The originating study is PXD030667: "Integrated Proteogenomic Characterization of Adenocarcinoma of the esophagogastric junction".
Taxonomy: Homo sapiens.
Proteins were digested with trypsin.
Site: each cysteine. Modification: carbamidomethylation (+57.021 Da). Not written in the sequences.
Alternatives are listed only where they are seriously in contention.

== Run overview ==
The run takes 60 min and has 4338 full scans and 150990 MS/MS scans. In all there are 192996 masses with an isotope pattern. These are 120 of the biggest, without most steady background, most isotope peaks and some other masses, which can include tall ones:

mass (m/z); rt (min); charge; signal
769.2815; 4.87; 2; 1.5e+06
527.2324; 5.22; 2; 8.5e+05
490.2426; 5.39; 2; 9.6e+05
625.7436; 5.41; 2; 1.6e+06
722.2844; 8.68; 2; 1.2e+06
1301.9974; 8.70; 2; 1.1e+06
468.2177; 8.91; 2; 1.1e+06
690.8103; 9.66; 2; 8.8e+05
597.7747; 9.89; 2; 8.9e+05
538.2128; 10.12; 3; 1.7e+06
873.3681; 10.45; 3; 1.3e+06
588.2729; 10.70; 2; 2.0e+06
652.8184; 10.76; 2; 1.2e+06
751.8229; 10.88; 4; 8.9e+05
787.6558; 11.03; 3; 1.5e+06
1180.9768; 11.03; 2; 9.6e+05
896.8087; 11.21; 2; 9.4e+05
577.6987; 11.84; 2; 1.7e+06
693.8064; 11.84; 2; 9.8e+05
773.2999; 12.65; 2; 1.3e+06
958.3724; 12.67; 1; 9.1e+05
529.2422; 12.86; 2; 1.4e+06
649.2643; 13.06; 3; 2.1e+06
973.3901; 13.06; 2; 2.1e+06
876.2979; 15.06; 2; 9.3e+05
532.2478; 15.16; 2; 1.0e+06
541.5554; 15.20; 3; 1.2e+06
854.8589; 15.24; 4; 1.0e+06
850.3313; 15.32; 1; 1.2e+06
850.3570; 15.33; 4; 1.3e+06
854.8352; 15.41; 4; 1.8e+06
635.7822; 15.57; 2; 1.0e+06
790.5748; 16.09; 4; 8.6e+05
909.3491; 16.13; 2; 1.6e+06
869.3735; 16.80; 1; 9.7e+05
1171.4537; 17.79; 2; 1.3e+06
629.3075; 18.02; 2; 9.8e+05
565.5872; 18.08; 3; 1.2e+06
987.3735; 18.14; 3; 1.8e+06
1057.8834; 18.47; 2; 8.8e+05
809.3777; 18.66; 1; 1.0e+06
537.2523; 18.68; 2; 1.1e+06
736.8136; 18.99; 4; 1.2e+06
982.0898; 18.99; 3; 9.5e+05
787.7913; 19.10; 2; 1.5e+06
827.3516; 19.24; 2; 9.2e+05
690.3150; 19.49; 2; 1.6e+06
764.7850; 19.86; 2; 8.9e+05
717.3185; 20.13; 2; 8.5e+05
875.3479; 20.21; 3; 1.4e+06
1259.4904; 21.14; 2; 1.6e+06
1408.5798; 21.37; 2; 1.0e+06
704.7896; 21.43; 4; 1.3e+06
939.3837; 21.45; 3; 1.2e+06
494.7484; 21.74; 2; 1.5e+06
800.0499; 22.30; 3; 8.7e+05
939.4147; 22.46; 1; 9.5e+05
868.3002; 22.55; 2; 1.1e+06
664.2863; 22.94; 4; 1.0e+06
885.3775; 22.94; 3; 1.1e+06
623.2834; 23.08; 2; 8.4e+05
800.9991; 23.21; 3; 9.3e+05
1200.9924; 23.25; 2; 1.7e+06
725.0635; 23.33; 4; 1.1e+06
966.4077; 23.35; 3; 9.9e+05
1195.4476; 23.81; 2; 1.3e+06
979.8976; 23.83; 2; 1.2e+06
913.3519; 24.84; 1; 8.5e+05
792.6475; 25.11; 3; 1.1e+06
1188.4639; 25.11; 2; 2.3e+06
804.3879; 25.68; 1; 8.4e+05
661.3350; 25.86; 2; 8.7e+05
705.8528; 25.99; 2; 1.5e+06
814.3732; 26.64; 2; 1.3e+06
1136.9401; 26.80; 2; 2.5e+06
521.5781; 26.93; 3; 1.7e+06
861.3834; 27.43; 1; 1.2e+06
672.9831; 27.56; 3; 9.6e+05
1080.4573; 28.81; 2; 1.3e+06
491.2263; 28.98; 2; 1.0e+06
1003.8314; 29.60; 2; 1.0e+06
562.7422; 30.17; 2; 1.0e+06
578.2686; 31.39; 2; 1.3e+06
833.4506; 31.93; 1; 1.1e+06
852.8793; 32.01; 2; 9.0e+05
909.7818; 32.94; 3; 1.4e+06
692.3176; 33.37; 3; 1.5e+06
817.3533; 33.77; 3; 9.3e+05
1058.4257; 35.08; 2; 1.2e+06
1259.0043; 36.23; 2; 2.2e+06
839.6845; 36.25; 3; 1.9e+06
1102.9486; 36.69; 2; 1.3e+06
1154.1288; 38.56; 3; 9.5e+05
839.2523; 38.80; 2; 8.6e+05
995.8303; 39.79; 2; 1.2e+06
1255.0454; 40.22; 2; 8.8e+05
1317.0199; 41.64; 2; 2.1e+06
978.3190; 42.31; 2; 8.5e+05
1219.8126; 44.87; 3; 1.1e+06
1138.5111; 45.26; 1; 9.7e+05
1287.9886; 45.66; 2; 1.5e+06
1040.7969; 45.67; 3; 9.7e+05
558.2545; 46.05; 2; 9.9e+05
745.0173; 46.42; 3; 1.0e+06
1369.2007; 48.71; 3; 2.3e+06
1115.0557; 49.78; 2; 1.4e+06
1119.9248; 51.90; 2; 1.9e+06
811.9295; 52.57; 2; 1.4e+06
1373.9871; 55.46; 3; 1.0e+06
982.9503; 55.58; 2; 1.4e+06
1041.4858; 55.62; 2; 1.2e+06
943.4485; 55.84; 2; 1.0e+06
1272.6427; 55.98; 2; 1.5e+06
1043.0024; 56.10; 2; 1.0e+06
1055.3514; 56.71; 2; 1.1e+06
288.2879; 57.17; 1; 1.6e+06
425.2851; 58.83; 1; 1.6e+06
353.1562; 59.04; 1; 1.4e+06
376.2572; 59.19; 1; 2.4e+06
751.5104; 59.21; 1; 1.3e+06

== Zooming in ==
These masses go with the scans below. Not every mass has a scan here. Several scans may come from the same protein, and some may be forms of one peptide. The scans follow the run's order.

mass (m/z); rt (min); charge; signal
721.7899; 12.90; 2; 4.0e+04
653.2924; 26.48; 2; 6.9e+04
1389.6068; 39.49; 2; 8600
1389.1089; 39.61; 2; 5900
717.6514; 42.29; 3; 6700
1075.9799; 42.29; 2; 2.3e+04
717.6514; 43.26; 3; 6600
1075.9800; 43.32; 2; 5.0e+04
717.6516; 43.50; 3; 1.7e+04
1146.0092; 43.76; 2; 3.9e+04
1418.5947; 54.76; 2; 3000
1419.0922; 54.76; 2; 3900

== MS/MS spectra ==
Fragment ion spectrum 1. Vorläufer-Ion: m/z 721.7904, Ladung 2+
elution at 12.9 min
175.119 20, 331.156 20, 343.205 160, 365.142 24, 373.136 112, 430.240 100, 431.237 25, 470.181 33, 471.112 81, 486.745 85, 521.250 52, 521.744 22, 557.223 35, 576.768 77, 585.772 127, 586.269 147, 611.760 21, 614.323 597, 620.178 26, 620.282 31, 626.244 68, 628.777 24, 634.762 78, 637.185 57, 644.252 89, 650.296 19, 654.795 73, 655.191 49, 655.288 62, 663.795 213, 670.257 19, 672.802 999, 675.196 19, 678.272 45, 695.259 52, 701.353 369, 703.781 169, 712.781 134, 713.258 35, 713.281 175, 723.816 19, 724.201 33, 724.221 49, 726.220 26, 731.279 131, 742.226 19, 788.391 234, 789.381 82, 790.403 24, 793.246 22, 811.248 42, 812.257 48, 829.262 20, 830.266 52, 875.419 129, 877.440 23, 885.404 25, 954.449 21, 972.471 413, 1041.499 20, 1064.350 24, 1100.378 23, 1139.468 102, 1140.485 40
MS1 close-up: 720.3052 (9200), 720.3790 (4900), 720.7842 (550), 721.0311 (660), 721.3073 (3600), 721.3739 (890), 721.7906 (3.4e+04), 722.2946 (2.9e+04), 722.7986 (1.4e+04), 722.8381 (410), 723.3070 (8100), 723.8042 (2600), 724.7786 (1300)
Shortlist: {"SSES(+79.97)PSSSPSSPAR": 0.99}
Protein: Protein DOP1B (DOP1B, Q9Y3R5)
Matched peaks:
175.119  y1+
343.205  y3+
373.136  b4-H3PO4+
430.240  y4+
470.181  b5-H3PO4+
471.112  b4+
486.745  y10++
521.250  y11-H3PO4++
557.223  b6-H3PO4+
585.772  y12-H3PO4++
586.269  y12-H3PO4++ isotope
614.323  y6+
626.244  y12-NH3++
634.762  y12++
637.185  b6-H2O+
644.252  b7-H3PO4+
655.191  b6+
672.802  precursor-H3PO4++
678.272  y13++
701.353  y7+
712.781  precursor-H2O++
713.281  precursor-NH3++
724.221  b7-H2O+
731.279  b8-H3PO4+
742.226  b7+
788.391  y8+
811.248  b8-H2O+
829.262  b8+
875.419  y9+
954.449  y10-H2O+
972.471  y10+
1041.499  y11-H3PO4+
1100.378  b11+
1139.468  y11+

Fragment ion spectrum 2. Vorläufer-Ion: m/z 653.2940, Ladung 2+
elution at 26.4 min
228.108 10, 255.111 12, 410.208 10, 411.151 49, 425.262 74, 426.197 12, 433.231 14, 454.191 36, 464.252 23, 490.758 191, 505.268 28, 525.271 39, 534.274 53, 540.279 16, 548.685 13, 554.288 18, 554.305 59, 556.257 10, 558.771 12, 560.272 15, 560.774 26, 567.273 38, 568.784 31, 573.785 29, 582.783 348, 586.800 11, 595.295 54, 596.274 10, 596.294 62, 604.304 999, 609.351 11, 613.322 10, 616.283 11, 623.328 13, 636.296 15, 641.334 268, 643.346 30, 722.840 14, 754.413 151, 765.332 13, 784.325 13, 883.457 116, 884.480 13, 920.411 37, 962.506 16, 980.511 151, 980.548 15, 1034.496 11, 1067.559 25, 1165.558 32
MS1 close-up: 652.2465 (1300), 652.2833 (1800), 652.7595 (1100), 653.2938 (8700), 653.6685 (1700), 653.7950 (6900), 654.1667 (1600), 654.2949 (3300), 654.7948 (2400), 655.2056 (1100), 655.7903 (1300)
Shortlist: {"AS(+79.97)SPELSEHLR": 0.70, "ASS(+79.97)PELSEHLR": 0.30}
The fragments leave the site open.
Protein: Protein DOP1B (DOP1B, Q9Y3R5)
Matched peaks for the leading candidate:
425.262  y3+
433.231  y7-H2O++
454.191  b5-H3PO4+
490.758  y8++
525.271  y9-H2O++
534.274  y9++
554.305  y4+
556.257  int PELSE
567.273  b6-H3PO4+
568.784  y10-H3PO4++
604.304  precursor-H3PO4++
623.328  y5-H2O+
641.334  y5+
754.413  y6+
883.457  y7+
920.411  b9-H3PO4+
962.506  y8-H2O+
980.511  y8+
1067.559  y9+

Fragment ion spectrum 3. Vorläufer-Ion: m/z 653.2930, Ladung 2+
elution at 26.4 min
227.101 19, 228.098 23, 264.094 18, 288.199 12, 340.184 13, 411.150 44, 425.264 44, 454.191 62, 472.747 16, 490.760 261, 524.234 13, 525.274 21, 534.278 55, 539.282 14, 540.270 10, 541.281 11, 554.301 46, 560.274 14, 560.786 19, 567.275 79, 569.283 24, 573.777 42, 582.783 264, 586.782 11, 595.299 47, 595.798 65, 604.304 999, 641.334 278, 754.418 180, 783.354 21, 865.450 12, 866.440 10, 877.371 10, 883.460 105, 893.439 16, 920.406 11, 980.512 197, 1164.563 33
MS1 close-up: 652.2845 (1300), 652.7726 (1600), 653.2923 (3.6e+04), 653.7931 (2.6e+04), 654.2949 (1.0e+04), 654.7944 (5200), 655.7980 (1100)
Shortlist: {"ASS(+79.97)PELSEHLR": 0.50, "AS(+79.97)SPELSEHLR": 0.50}
The fragments leave the site open.
Protein: Protein DOP1B (DOP1B, Q9Y3R5)
Matched peaks for the leading candidate:
227.101  int PE
228.098  b3-H3PO4+
288.199  y2+
340.184  int PEL
425.264  y3+
454.191  b5-H3PO4+
490.760  y8++
525.274  y9-H3PO4++
554.301  y4+
567.275  b6-H3PO4+
604.304  precursor-H3PO4++
641.334  y5+
754.418  y6+
783.354  b8-H3PO4+
865.450  y7-H2O+
866.440  y7-NH3+
883.460  y7+
920.406  b9-H3PO4+
980.512  y8+

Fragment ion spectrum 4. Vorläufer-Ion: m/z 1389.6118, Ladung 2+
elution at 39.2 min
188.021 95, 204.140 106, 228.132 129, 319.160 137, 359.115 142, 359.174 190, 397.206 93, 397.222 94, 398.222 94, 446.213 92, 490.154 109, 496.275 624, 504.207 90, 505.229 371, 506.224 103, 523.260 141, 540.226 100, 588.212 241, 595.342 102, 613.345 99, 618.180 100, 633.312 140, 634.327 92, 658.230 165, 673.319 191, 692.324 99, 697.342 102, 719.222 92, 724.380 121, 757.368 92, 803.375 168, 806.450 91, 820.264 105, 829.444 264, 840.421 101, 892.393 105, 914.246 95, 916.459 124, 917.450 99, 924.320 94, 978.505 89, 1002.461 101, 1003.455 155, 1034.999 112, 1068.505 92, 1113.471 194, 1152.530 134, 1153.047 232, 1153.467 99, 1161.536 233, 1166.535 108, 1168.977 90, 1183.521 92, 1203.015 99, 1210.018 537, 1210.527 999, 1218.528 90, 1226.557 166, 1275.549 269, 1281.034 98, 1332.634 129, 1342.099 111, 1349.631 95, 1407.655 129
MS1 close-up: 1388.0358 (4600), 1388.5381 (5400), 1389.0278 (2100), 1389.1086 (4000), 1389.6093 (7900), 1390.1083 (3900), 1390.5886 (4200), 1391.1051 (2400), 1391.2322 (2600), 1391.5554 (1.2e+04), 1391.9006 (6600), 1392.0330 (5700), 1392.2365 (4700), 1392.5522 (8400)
Shortlist: {"VQMPPSYLDTESTSGT(+79.97)SSPVKGEN(+0.98)GK with an M+1 precursor": 0.50, "other": 0.50}
Protein: Protein DOP1B (DOP1B, Q9Y3R5), if the peptide is right
Matched peaks:
228.132  b2+
319.160  y3+
359.174  b3+
505.229  y5+
633.312  y6+
673.319  int PPSYLD
803.375  b7+
829.444  y8+
916.459  b8+
1210.018  y23++
1210.527  y23++ isotope
1226.557  y24-H3PO4++
1275.549  y24++

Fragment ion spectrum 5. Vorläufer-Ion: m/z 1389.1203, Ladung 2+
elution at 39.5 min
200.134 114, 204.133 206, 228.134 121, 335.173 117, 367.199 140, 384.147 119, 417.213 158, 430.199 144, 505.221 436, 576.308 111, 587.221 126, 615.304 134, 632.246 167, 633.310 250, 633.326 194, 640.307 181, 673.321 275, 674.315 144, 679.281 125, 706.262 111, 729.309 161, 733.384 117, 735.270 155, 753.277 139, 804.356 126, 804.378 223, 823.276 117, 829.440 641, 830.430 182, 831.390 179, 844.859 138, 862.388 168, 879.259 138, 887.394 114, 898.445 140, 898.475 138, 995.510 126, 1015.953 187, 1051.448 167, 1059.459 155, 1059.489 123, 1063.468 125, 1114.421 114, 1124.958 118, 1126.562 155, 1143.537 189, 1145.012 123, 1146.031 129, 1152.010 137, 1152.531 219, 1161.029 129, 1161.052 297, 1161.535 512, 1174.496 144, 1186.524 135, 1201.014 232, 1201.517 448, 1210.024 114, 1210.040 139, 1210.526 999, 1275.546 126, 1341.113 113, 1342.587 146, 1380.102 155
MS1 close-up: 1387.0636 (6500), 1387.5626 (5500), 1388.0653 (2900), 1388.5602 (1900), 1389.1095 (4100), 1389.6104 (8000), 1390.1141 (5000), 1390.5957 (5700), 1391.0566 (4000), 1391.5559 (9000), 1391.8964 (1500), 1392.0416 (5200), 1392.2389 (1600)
Shortlist: {"VQMPPSYLDTEST(+79.97)SGTSSPVKGEN(+0.98)GK": 0.30, "other": 0.70}
Protein: Protein DOP1B (DOP1B, Q9Y3R5), if the peptide is right
Matched peaks:
204.133  y2+
228.134  b2+
430.199  y4-H2O+
505.221  y5+
615.304  y6-H2O+
633.326  y6+
640.307  b6+
829.440  y8+
898.445  b8-H2O+
898.475  y9-H2O+
1161.052  y23-H3PO4++
1201.014  y23-H2O++
1201.517  y23-NH3++
1210.024  y23++
1275.546  y24++
1380.102  precursor-H2O++

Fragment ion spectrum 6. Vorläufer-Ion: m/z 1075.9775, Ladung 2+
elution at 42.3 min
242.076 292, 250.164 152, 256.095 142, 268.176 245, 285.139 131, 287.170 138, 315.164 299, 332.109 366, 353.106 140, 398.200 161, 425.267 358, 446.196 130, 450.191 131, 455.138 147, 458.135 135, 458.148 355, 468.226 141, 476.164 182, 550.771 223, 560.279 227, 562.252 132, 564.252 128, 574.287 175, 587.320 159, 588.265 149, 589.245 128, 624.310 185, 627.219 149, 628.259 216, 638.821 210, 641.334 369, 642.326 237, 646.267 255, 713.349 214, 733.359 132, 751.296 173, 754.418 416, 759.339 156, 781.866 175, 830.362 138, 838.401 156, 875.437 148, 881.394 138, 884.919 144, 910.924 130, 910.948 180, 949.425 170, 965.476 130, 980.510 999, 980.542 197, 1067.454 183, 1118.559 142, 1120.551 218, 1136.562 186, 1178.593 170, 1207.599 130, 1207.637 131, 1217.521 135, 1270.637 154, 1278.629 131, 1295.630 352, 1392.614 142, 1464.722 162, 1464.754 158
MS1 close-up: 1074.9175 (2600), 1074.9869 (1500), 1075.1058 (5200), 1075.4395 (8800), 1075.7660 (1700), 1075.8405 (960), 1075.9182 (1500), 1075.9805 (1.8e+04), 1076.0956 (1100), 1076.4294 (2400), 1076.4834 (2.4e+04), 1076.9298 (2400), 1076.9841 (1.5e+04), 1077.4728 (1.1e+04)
Shortlist: {"SEDSGIGLSASS(+79.97)PELSEHLR": 0.95, "SEDSGIGLSAS(+79.97)SPELSEHLR": 0.05}
The fragments leave the site open.
Protein: Protein DOP1B (DOP1B, Q9Y3R5)
Matched peaks for the leading candidate:
315.164  int SGIG
332.109  b3+
425.267  y3+
458.148  b5-H2O+
476.164  b5+
589.245  b6+
624.310  y5-NH3+
628.259  b7-H2O+
641.334  y5+
646.267  b7+
754.418  y6+
759.339  b8+
781.866  y14++
838.401  y15++
980.510  y8+
1067.454  precursor-NH3++
1136.562  y10-H3PO4+
1207.599  y11-H3PO4+
1217.521  y10-NH3+
1392.614  y12+
1464.754  y14-H3PO4+

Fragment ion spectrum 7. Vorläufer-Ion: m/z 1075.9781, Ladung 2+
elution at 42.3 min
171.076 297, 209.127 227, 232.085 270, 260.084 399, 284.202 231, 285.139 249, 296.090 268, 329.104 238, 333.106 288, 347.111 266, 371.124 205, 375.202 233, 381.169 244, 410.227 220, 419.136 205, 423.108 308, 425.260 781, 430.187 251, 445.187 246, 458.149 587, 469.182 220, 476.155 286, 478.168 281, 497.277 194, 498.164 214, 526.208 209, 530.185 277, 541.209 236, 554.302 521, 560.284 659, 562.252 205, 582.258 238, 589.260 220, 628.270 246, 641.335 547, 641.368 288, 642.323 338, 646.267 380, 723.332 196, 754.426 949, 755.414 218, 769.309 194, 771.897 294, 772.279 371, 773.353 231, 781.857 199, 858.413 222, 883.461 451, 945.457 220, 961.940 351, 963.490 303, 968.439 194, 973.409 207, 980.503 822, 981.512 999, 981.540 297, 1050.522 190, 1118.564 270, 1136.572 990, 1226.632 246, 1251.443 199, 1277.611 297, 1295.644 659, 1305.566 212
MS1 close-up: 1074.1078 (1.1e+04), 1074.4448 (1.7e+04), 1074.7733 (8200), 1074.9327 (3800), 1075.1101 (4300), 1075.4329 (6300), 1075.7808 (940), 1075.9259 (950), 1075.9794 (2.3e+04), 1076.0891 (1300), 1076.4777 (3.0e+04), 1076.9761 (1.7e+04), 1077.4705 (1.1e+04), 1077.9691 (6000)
Same precursor as scan 6 and at about the same time. Recurring here: that scan's b5+, b7+, y3+, y5+, y6+, y8+ and y14++.
Shortlist: {"SEDSGIGLSASS(+79.97)PELSEHLR": 0.95}
Protein: Protein DOP1B (DOP1B, Q9Y3R5)
Matched peaks:
260.084  int DSG
419.136  b4+
425.260  y3+
458.149  b5-H2O+
476.155  b5+
554.302  y4+
641.335  y5+
646.267  b7+
754.426  y6+
773.353  y14-NH3++
781.857  y14++
858.413  y16-NH3++
883.461  y7+
963.490  y8-NH3+
980.503  y8+
981.512  y8+ isotope
1136.572  y10-H3PO4+
1305.566  y11+

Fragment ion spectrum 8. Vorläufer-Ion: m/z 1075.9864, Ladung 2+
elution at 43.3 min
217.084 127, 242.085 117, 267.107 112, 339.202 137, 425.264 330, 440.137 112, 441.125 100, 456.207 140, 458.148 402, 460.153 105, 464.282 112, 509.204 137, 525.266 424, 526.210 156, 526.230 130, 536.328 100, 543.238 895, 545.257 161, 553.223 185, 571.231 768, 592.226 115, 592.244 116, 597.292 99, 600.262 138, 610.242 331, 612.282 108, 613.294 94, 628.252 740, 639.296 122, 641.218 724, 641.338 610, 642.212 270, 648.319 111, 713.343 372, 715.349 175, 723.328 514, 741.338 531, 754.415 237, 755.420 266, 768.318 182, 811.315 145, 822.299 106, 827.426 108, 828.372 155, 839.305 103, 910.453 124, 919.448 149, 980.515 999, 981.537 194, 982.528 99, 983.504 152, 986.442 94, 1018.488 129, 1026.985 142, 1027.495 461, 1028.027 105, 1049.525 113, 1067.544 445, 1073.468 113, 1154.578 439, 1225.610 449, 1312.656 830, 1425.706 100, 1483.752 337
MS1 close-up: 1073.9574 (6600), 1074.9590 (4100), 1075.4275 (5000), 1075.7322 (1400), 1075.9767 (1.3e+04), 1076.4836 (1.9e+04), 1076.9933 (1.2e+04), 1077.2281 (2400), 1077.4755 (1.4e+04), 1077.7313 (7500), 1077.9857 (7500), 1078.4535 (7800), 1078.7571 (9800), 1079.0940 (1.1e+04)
The same precursor as scan 7. A modification may sit on another residue here, which would move the fragments between the two sites. The peaks in common include that scan's y3+, y5+, y6+ and y8+.
Shortlist: {"S(+79.97)EDSGIGLSASSPELSEHLR": 0.65, "SEDS(+79.97)GIGLSASSPELSEHLR": 0.30}
The fragments leave the site open.
Protein: Protein DOP1B (DOP1B, Q9Y3R5)
Matched peaks for the leading candidate:
267.107  int EH
425.264  y3+
458.148  b5-H3PO4+
571.231  b6-H3PO4+
628.252  b7-H3PO4+
641.338  y5+
648.319  y12-NH3++
741.338  b8-H3PO4+
754.415  y6+
828.372  b9-H3PO4+
839.305  b8+
919.448  y18-NH3++
980.515  y8+
986.442  b11-H3PO4+
1026.985  precursor-H3PO4++
1049.525  y9-H2O+
1067.544  y9+
1073.468  b12-H3PO4+
1154.578  y10+
1225.610  y11+
1312.656  y12+
1425.706  y13+

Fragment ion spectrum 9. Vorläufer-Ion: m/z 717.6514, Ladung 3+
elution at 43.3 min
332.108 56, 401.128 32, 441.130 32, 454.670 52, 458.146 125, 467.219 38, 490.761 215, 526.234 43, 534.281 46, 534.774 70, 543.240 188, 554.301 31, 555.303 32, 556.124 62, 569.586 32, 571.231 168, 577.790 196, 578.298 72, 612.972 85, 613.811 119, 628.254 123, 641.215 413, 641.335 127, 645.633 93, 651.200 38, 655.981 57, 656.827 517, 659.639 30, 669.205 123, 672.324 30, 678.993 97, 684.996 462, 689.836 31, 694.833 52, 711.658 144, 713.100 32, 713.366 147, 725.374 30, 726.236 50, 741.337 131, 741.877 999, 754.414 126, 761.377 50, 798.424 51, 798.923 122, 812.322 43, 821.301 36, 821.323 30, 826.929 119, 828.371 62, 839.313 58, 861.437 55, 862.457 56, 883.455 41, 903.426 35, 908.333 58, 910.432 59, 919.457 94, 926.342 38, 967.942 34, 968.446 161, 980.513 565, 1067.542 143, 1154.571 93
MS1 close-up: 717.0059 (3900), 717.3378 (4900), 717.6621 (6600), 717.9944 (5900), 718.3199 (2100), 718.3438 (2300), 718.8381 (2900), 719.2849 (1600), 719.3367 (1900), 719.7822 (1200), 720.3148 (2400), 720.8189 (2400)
The same neutral mass as scan 6, at another charge. A modification may sit on another residue here, which would move the fragments between the two sites. Shared peaks include that scan's b3+, y5+, y6+ and y8+.
Shortlist: {"SEDS(+79.97)GIGLSASSPELSEHLR": 0.99}
Protein: Protein DOP1B (DOP1B, Q9Y3R5)
Matched peaks:
332.108  b3+
401.128  b4-H3PO4+
458.146  b5-H3PO4+
467.219  int LSEH
490.761  y8++
534.281  y9++
554.301  y4+
556.124  b5+
571.231  b6-H3PO4+
577.790  y10++
628.254  b7-H3PO4+
641.215  a6+
641.335  y5+
645.633  y18+++
651.200  b6-H2O+
656.827  y12++
669.205  b6+
684.996  precursor-H3PO4+++
711.658  precursor-H2O+++
713.366  y13++
726.236  b7+
741.337  b8-H3PO4+
741.877  y14++
754.414  y6+
798.424  y15++
821.301  b8-H2O+
826.929  y16++
828.371  b9-H3PO4+
839.313  b8+
861.437  y17-H3PO4++
883.455  y7+
908.333  b9-H2O+
910.432  y17++
926.342  b9+
967.942  y18++
980.513  y8+
1067.542  y9+
1154.571  y10+

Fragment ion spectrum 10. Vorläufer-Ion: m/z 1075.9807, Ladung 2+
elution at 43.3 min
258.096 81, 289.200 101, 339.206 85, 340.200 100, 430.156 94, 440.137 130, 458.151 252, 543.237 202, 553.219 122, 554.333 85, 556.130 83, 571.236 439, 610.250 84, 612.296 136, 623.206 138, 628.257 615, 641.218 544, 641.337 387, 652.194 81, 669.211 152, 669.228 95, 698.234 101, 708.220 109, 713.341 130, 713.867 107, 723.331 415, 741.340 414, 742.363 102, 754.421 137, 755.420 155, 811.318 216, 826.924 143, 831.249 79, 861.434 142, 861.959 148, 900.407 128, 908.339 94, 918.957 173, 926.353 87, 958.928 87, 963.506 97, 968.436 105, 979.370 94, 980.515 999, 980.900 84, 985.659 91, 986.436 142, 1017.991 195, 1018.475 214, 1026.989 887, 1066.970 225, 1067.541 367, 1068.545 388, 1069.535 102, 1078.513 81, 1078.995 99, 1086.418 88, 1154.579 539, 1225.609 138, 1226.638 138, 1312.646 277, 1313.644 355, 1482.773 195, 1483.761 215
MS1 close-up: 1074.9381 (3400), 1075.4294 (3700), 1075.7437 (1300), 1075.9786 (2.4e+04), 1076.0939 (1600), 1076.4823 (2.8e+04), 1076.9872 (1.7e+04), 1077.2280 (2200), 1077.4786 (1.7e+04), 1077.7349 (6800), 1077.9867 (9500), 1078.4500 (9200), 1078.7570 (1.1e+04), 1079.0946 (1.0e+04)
Same precursor as scan 7. A modification may sit on another residue here, which would move the fragments between the two sites. The peaks in common include that scan's y5+, y6+ and y8+.
Shortlist: {"SEDS(+79.97)GIGLSASSPELSEHLR": 0.85, "S(+79.97)EDSGIGLSASSPELSEHLR": 0.15}
The fragments leave the site open.
Protein: Protein DOP1B (DOP1B, Q9Y3R5)
Matched peaks for the leading candidate:
458.151  b5-H3PO4+
556.130  b5+
571.236  b6-H3PO4+
628.257  b7-H3PO4+
641.218  a6+
641.337  y5+
669.211  b6+
708.220  b7-H2O+
741.340  b8-H3PO4+
754.421  y6+
826.924  y16++
861.434  y17-H3PO4++
908.339  b9-H2O+
918.957  y18-H3PO4++
926.353  b9+
958.928  y18-H2O++
963.506  y8-NH3+
979.370  b10-H2O+
980.515  y8+
986.436  b11-H3PO4+
1026.989  precursor-H3PO4++
1066.970  precursor-H2O++
1067.541  y9+
1068.545  y9+ isotope
1154.579  y10+
1225.609  y11+
1312.646  y12+
1313.644  y12+ isotope
1482.773  y14+

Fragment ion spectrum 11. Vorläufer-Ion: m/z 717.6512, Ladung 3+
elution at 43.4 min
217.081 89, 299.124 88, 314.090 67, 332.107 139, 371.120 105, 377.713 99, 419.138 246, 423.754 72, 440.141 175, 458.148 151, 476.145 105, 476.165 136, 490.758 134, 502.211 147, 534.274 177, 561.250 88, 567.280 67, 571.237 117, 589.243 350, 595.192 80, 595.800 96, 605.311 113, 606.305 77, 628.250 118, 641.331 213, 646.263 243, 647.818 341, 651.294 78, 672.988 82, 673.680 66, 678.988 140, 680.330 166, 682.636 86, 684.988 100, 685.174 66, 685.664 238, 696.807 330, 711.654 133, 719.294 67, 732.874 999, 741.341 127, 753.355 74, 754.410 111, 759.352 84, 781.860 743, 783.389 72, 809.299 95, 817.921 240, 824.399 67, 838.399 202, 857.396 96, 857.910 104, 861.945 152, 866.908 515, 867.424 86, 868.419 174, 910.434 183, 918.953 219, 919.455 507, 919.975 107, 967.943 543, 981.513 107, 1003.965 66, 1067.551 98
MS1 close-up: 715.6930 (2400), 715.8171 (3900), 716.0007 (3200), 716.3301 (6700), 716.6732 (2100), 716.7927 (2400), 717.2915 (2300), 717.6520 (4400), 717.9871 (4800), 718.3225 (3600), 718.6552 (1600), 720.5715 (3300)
Same precursor as scan 9 and at about the same time. A modification may sit on another residue here, which would move the fragments between the two sites. Shared peaks include that scan's b3+, y5+, y6+, y8++, y9+, y9++, y17++ and y18++.
Shortlist: {"SEDSGIGLSAS(+79.97)SPELSEHLR": 0.65, "SEDSGIGLS(+79.97)ASSPELSEHLR": 0.30, "SEDSGIGLSASS(+79.97)PELSEHLR": 0.05}
The fragments leave the site open.
Protein: Protein DOP1B (DOP1B, Q9Y3R5)
Matched peaks for the leading candidate:
217.081  b2+
314.090  b3-H2O+
332.107  b3+
377.713  y6++
419.138  b4+
458.148  b5-H2O+
476.165  b5+
490.758  y8++
534.274  y9++
561.250  a6+
571.237  b6-H2O+
589.243  b6+
628.250  b7-H2O+
641.331  y5+
646.263  b7+
647.818  y12-H3PO4++
684.988  precursor-H3PO4+++
696.807  y12++
711.654  precursor-H2O+++
732.874  y14-H3PO4++
741.341  b8-H2O+
753.355  y13++
754.410  y6+
759.352  b8+
781.860  y14++
817.921  y16-H3PO4++
838.399  y15++
857.910  y16-H2O++
866.908  y16++
910.434  y17++
918.953  y18-H3PO4++
967.943  y18++
1067.551  y9+

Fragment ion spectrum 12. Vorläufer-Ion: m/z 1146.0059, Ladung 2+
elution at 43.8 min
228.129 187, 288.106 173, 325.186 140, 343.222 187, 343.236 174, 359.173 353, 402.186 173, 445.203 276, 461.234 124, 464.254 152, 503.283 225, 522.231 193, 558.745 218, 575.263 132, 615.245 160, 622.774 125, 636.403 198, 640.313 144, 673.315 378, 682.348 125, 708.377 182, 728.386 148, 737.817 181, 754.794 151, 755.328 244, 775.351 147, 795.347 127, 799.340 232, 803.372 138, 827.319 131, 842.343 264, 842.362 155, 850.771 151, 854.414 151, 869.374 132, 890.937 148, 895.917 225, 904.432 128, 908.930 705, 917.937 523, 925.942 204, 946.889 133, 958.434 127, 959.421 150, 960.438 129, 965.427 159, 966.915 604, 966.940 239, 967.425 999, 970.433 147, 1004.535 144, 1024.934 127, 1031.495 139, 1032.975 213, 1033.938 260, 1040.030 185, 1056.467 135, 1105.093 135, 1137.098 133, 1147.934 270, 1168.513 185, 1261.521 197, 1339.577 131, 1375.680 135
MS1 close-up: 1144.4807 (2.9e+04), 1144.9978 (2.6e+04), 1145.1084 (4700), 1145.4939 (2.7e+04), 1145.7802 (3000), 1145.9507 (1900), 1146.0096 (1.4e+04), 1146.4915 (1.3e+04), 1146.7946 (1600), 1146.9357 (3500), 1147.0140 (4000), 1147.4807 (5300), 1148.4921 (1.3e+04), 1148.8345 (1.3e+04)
Shortlist: {"VQMPPSYLDTESTSGTSS(+79.97)PVK": 0.70, "VQMPPSYLDTESTSGTS(+79.97)SPVK": 0.15, "other": 0.15}
The fragments leave the site open.
Protein: Protein DOP1B (DOP1B, Q9Y3R5)
Matched peaks for the leading candidate:
343.236  y3+
359.173  b3+
640.313  b6+
755.328  y7+
803.372  b7+
842.362  y8+
917.937  y18-H3PO4++
966.915  y18++
967.425  y18++ isotope
1031.495  b9+

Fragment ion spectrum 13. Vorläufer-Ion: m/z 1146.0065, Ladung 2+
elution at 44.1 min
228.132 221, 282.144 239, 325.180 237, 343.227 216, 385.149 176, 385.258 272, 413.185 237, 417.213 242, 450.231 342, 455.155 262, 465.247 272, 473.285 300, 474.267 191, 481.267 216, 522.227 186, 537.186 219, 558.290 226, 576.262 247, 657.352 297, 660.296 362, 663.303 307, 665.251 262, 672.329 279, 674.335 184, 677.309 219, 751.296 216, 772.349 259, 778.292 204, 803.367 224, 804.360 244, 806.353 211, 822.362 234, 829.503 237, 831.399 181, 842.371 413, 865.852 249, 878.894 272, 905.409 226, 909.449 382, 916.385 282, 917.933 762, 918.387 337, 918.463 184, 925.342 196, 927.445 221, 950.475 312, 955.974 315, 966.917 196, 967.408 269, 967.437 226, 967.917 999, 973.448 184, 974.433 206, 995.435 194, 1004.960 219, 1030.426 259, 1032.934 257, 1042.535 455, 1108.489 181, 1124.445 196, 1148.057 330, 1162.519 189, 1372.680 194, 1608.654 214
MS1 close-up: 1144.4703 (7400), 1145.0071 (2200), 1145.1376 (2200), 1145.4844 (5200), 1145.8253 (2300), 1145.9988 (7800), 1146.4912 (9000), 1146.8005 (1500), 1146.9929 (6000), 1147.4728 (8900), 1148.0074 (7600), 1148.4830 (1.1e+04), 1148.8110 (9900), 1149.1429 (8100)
Shortlist: {"VQMPPSYLDTESTSGTSS(+79.97)PVK": 0.70, "VQMPPSYLDTESTSGTS(+79.97)SPVK": 0.15, "VQMPPSYLDTESTSGT(+79.97)SSPVK": 0.05}
The fragments leave the site open.
Protein: Protein DOP1B (DOP1B, Q9Y3R5)
Matched peaks for the leading candidate:
228.132  b2+
343.227  y3+
657.352  y7-H3PO4+
803.367  b7+
842.371  y8+
917.933  y18-H3PO4++
918.387  y17++
966.917  y18++
1030.426  y10+

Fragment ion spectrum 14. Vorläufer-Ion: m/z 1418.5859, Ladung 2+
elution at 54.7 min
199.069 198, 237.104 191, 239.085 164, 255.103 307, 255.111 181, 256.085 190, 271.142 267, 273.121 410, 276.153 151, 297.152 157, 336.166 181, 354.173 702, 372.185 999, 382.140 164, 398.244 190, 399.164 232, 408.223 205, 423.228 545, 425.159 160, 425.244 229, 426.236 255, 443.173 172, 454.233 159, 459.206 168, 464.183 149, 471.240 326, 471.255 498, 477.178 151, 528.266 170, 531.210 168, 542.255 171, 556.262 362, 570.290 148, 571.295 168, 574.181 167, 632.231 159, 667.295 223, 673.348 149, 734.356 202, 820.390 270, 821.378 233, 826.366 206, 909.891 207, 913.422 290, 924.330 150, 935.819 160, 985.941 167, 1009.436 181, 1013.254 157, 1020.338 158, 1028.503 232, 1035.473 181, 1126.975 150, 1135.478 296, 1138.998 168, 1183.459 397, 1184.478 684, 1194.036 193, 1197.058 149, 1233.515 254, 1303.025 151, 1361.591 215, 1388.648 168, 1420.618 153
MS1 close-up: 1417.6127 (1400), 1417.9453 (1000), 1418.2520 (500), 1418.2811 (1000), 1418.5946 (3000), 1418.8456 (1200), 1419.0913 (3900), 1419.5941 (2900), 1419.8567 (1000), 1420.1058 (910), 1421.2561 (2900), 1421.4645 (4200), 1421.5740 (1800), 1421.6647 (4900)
Shortlist: {"GNTVVPESEISNSY(+79.97)EDQSSYFFEK": 0.25, "GNTVVPESEISNSYEDQS(+79.97)SYFFEK": 0.25, "GNTVVPESEISNS(+79.97)YEDQSSYFFEK": 0.20, "GNTVVPESEIS(+79.97)NSYEDQSSYFFEK": 0.15, "other": 0.15}
The fragments leave the site open.
Protein: Protein DOP1B (DOP1B, Q9Y3R5)
Matched peaks for the leading candidate:
255.111  b3-H2O+
273.121  b3+
276.153  y2+
354.173  b4-H2O+
372.185  b4+
423.228  y3+
443.173  int PESE
454.233  b5-NH3+
459.206  int ESEI
471.255  b5+
556.262  int PESEI
570.290  y4+
820.390  y6+
913.422  b9+
1035.473  y8+
1183.459  y19++

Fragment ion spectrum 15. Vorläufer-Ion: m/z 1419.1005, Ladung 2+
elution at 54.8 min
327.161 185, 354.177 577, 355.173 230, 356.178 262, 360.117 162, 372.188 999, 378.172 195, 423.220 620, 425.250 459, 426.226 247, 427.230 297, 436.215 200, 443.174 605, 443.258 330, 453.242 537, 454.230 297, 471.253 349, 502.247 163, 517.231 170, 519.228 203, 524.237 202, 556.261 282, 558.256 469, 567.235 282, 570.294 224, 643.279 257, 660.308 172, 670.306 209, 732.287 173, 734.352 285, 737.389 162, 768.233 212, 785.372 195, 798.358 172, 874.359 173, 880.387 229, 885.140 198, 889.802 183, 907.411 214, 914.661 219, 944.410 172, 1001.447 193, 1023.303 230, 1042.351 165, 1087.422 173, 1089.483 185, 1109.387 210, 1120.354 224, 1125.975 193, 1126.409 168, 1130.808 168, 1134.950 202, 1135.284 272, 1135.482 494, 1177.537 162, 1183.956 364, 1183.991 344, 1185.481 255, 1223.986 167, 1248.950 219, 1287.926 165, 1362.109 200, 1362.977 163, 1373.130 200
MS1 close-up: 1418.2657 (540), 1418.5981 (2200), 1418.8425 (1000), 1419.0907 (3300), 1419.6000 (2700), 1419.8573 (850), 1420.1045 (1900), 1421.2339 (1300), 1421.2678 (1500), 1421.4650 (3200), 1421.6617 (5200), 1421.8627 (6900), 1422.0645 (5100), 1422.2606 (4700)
Shortlist: {"GNTVVPESEISNSYEDQSS(+79.97)YFFEK with an M+1 precursor": 0.15, "GNTVVPESEISNSYEDQS(+79.97)SYFFEK with an M+1 precursor": 0.10, "GNTVVPESEISNSY(+79.97)EDQSSYFFEK with an M+1 precursor": 0.05, "GNTVVPESEISNS(+79.97)YEDQSSYFFEK with an M+1 precursor": 0.05, "other": 0.65}
The fragments leave the site open.
Protein: Protein DOP1B (DOP1B, Q9Y3R5), if the peptide is right
Matched peaks for the leading candidate:
354.177  b4-H2O+
372.188  b4+
423.220  y3+
443.174  int PESE
443.258  a5+
453.242  b5-H2O+
454.230  b5-NH3+
471.253  b5+
556.261  int PESEI
570.294  y4+
1134.950  y18++
1223.986  y20-H2O++

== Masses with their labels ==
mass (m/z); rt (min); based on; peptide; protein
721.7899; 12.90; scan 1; SSES(+79.97)PSSSPSSPAR; DOP1B
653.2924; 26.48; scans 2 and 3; AS(+79.97)SPELSEHLR (site uncertain); DOP1B
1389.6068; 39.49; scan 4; VQMPPSYLDTESTSGT(+79.97)SSPVKGEN(+0.98)GK with an M+1 precursor (only a guess); DOP1B, if the peptide is right
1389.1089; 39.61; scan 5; VQMPPSYLDTEST(+79.97)SGTSSPVKGEN(+0.98)GK (only a guess); DOP1B, if the peptide is right
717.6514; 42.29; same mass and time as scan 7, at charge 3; SEDSGIGLSASS(+79.97)PELSEHLR; DOP1B
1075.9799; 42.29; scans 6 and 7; SEDSGIGLSASS(+79.97)PELSEHLR; DOP1B
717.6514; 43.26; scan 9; SEDS(+79.97)GIGLSASSPELSEHLR; DOP1B
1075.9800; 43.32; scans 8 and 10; SEDS(+79.97)GIGLSASSPELSEHLR (site uncertain); DOP1B
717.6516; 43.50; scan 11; SEDSGIGLSAS(+79.97)SPELSEHLR (site uncertain); DOP1B
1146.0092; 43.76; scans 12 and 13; VQMPPSYLDTESTSGTSS(+79.97)PVK (site uncertain); DOP1B
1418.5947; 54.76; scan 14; GNTVVPESEISNSY(+79.97)EDQSSYFFEK (site uncertain); DOP1B
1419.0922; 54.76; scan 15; GNTVVPESEISNSYEDQSS(+79.97)YFFEK with an M+1 precursor (only a guess); DOP1B, if the peptide is right

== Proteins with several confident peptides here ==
- Scans 1, 2, 3, 6, 7, 8, 9, 10, 11, 12, 13 and 14: 5 peptides of Protein DOP1B (DOP1B, Q9Y3R5). These scans cover residues 307-330, 539-559, 586-605 and 711-724 of its 2298 residues. Scans 4, 5 and 15 may belong here too.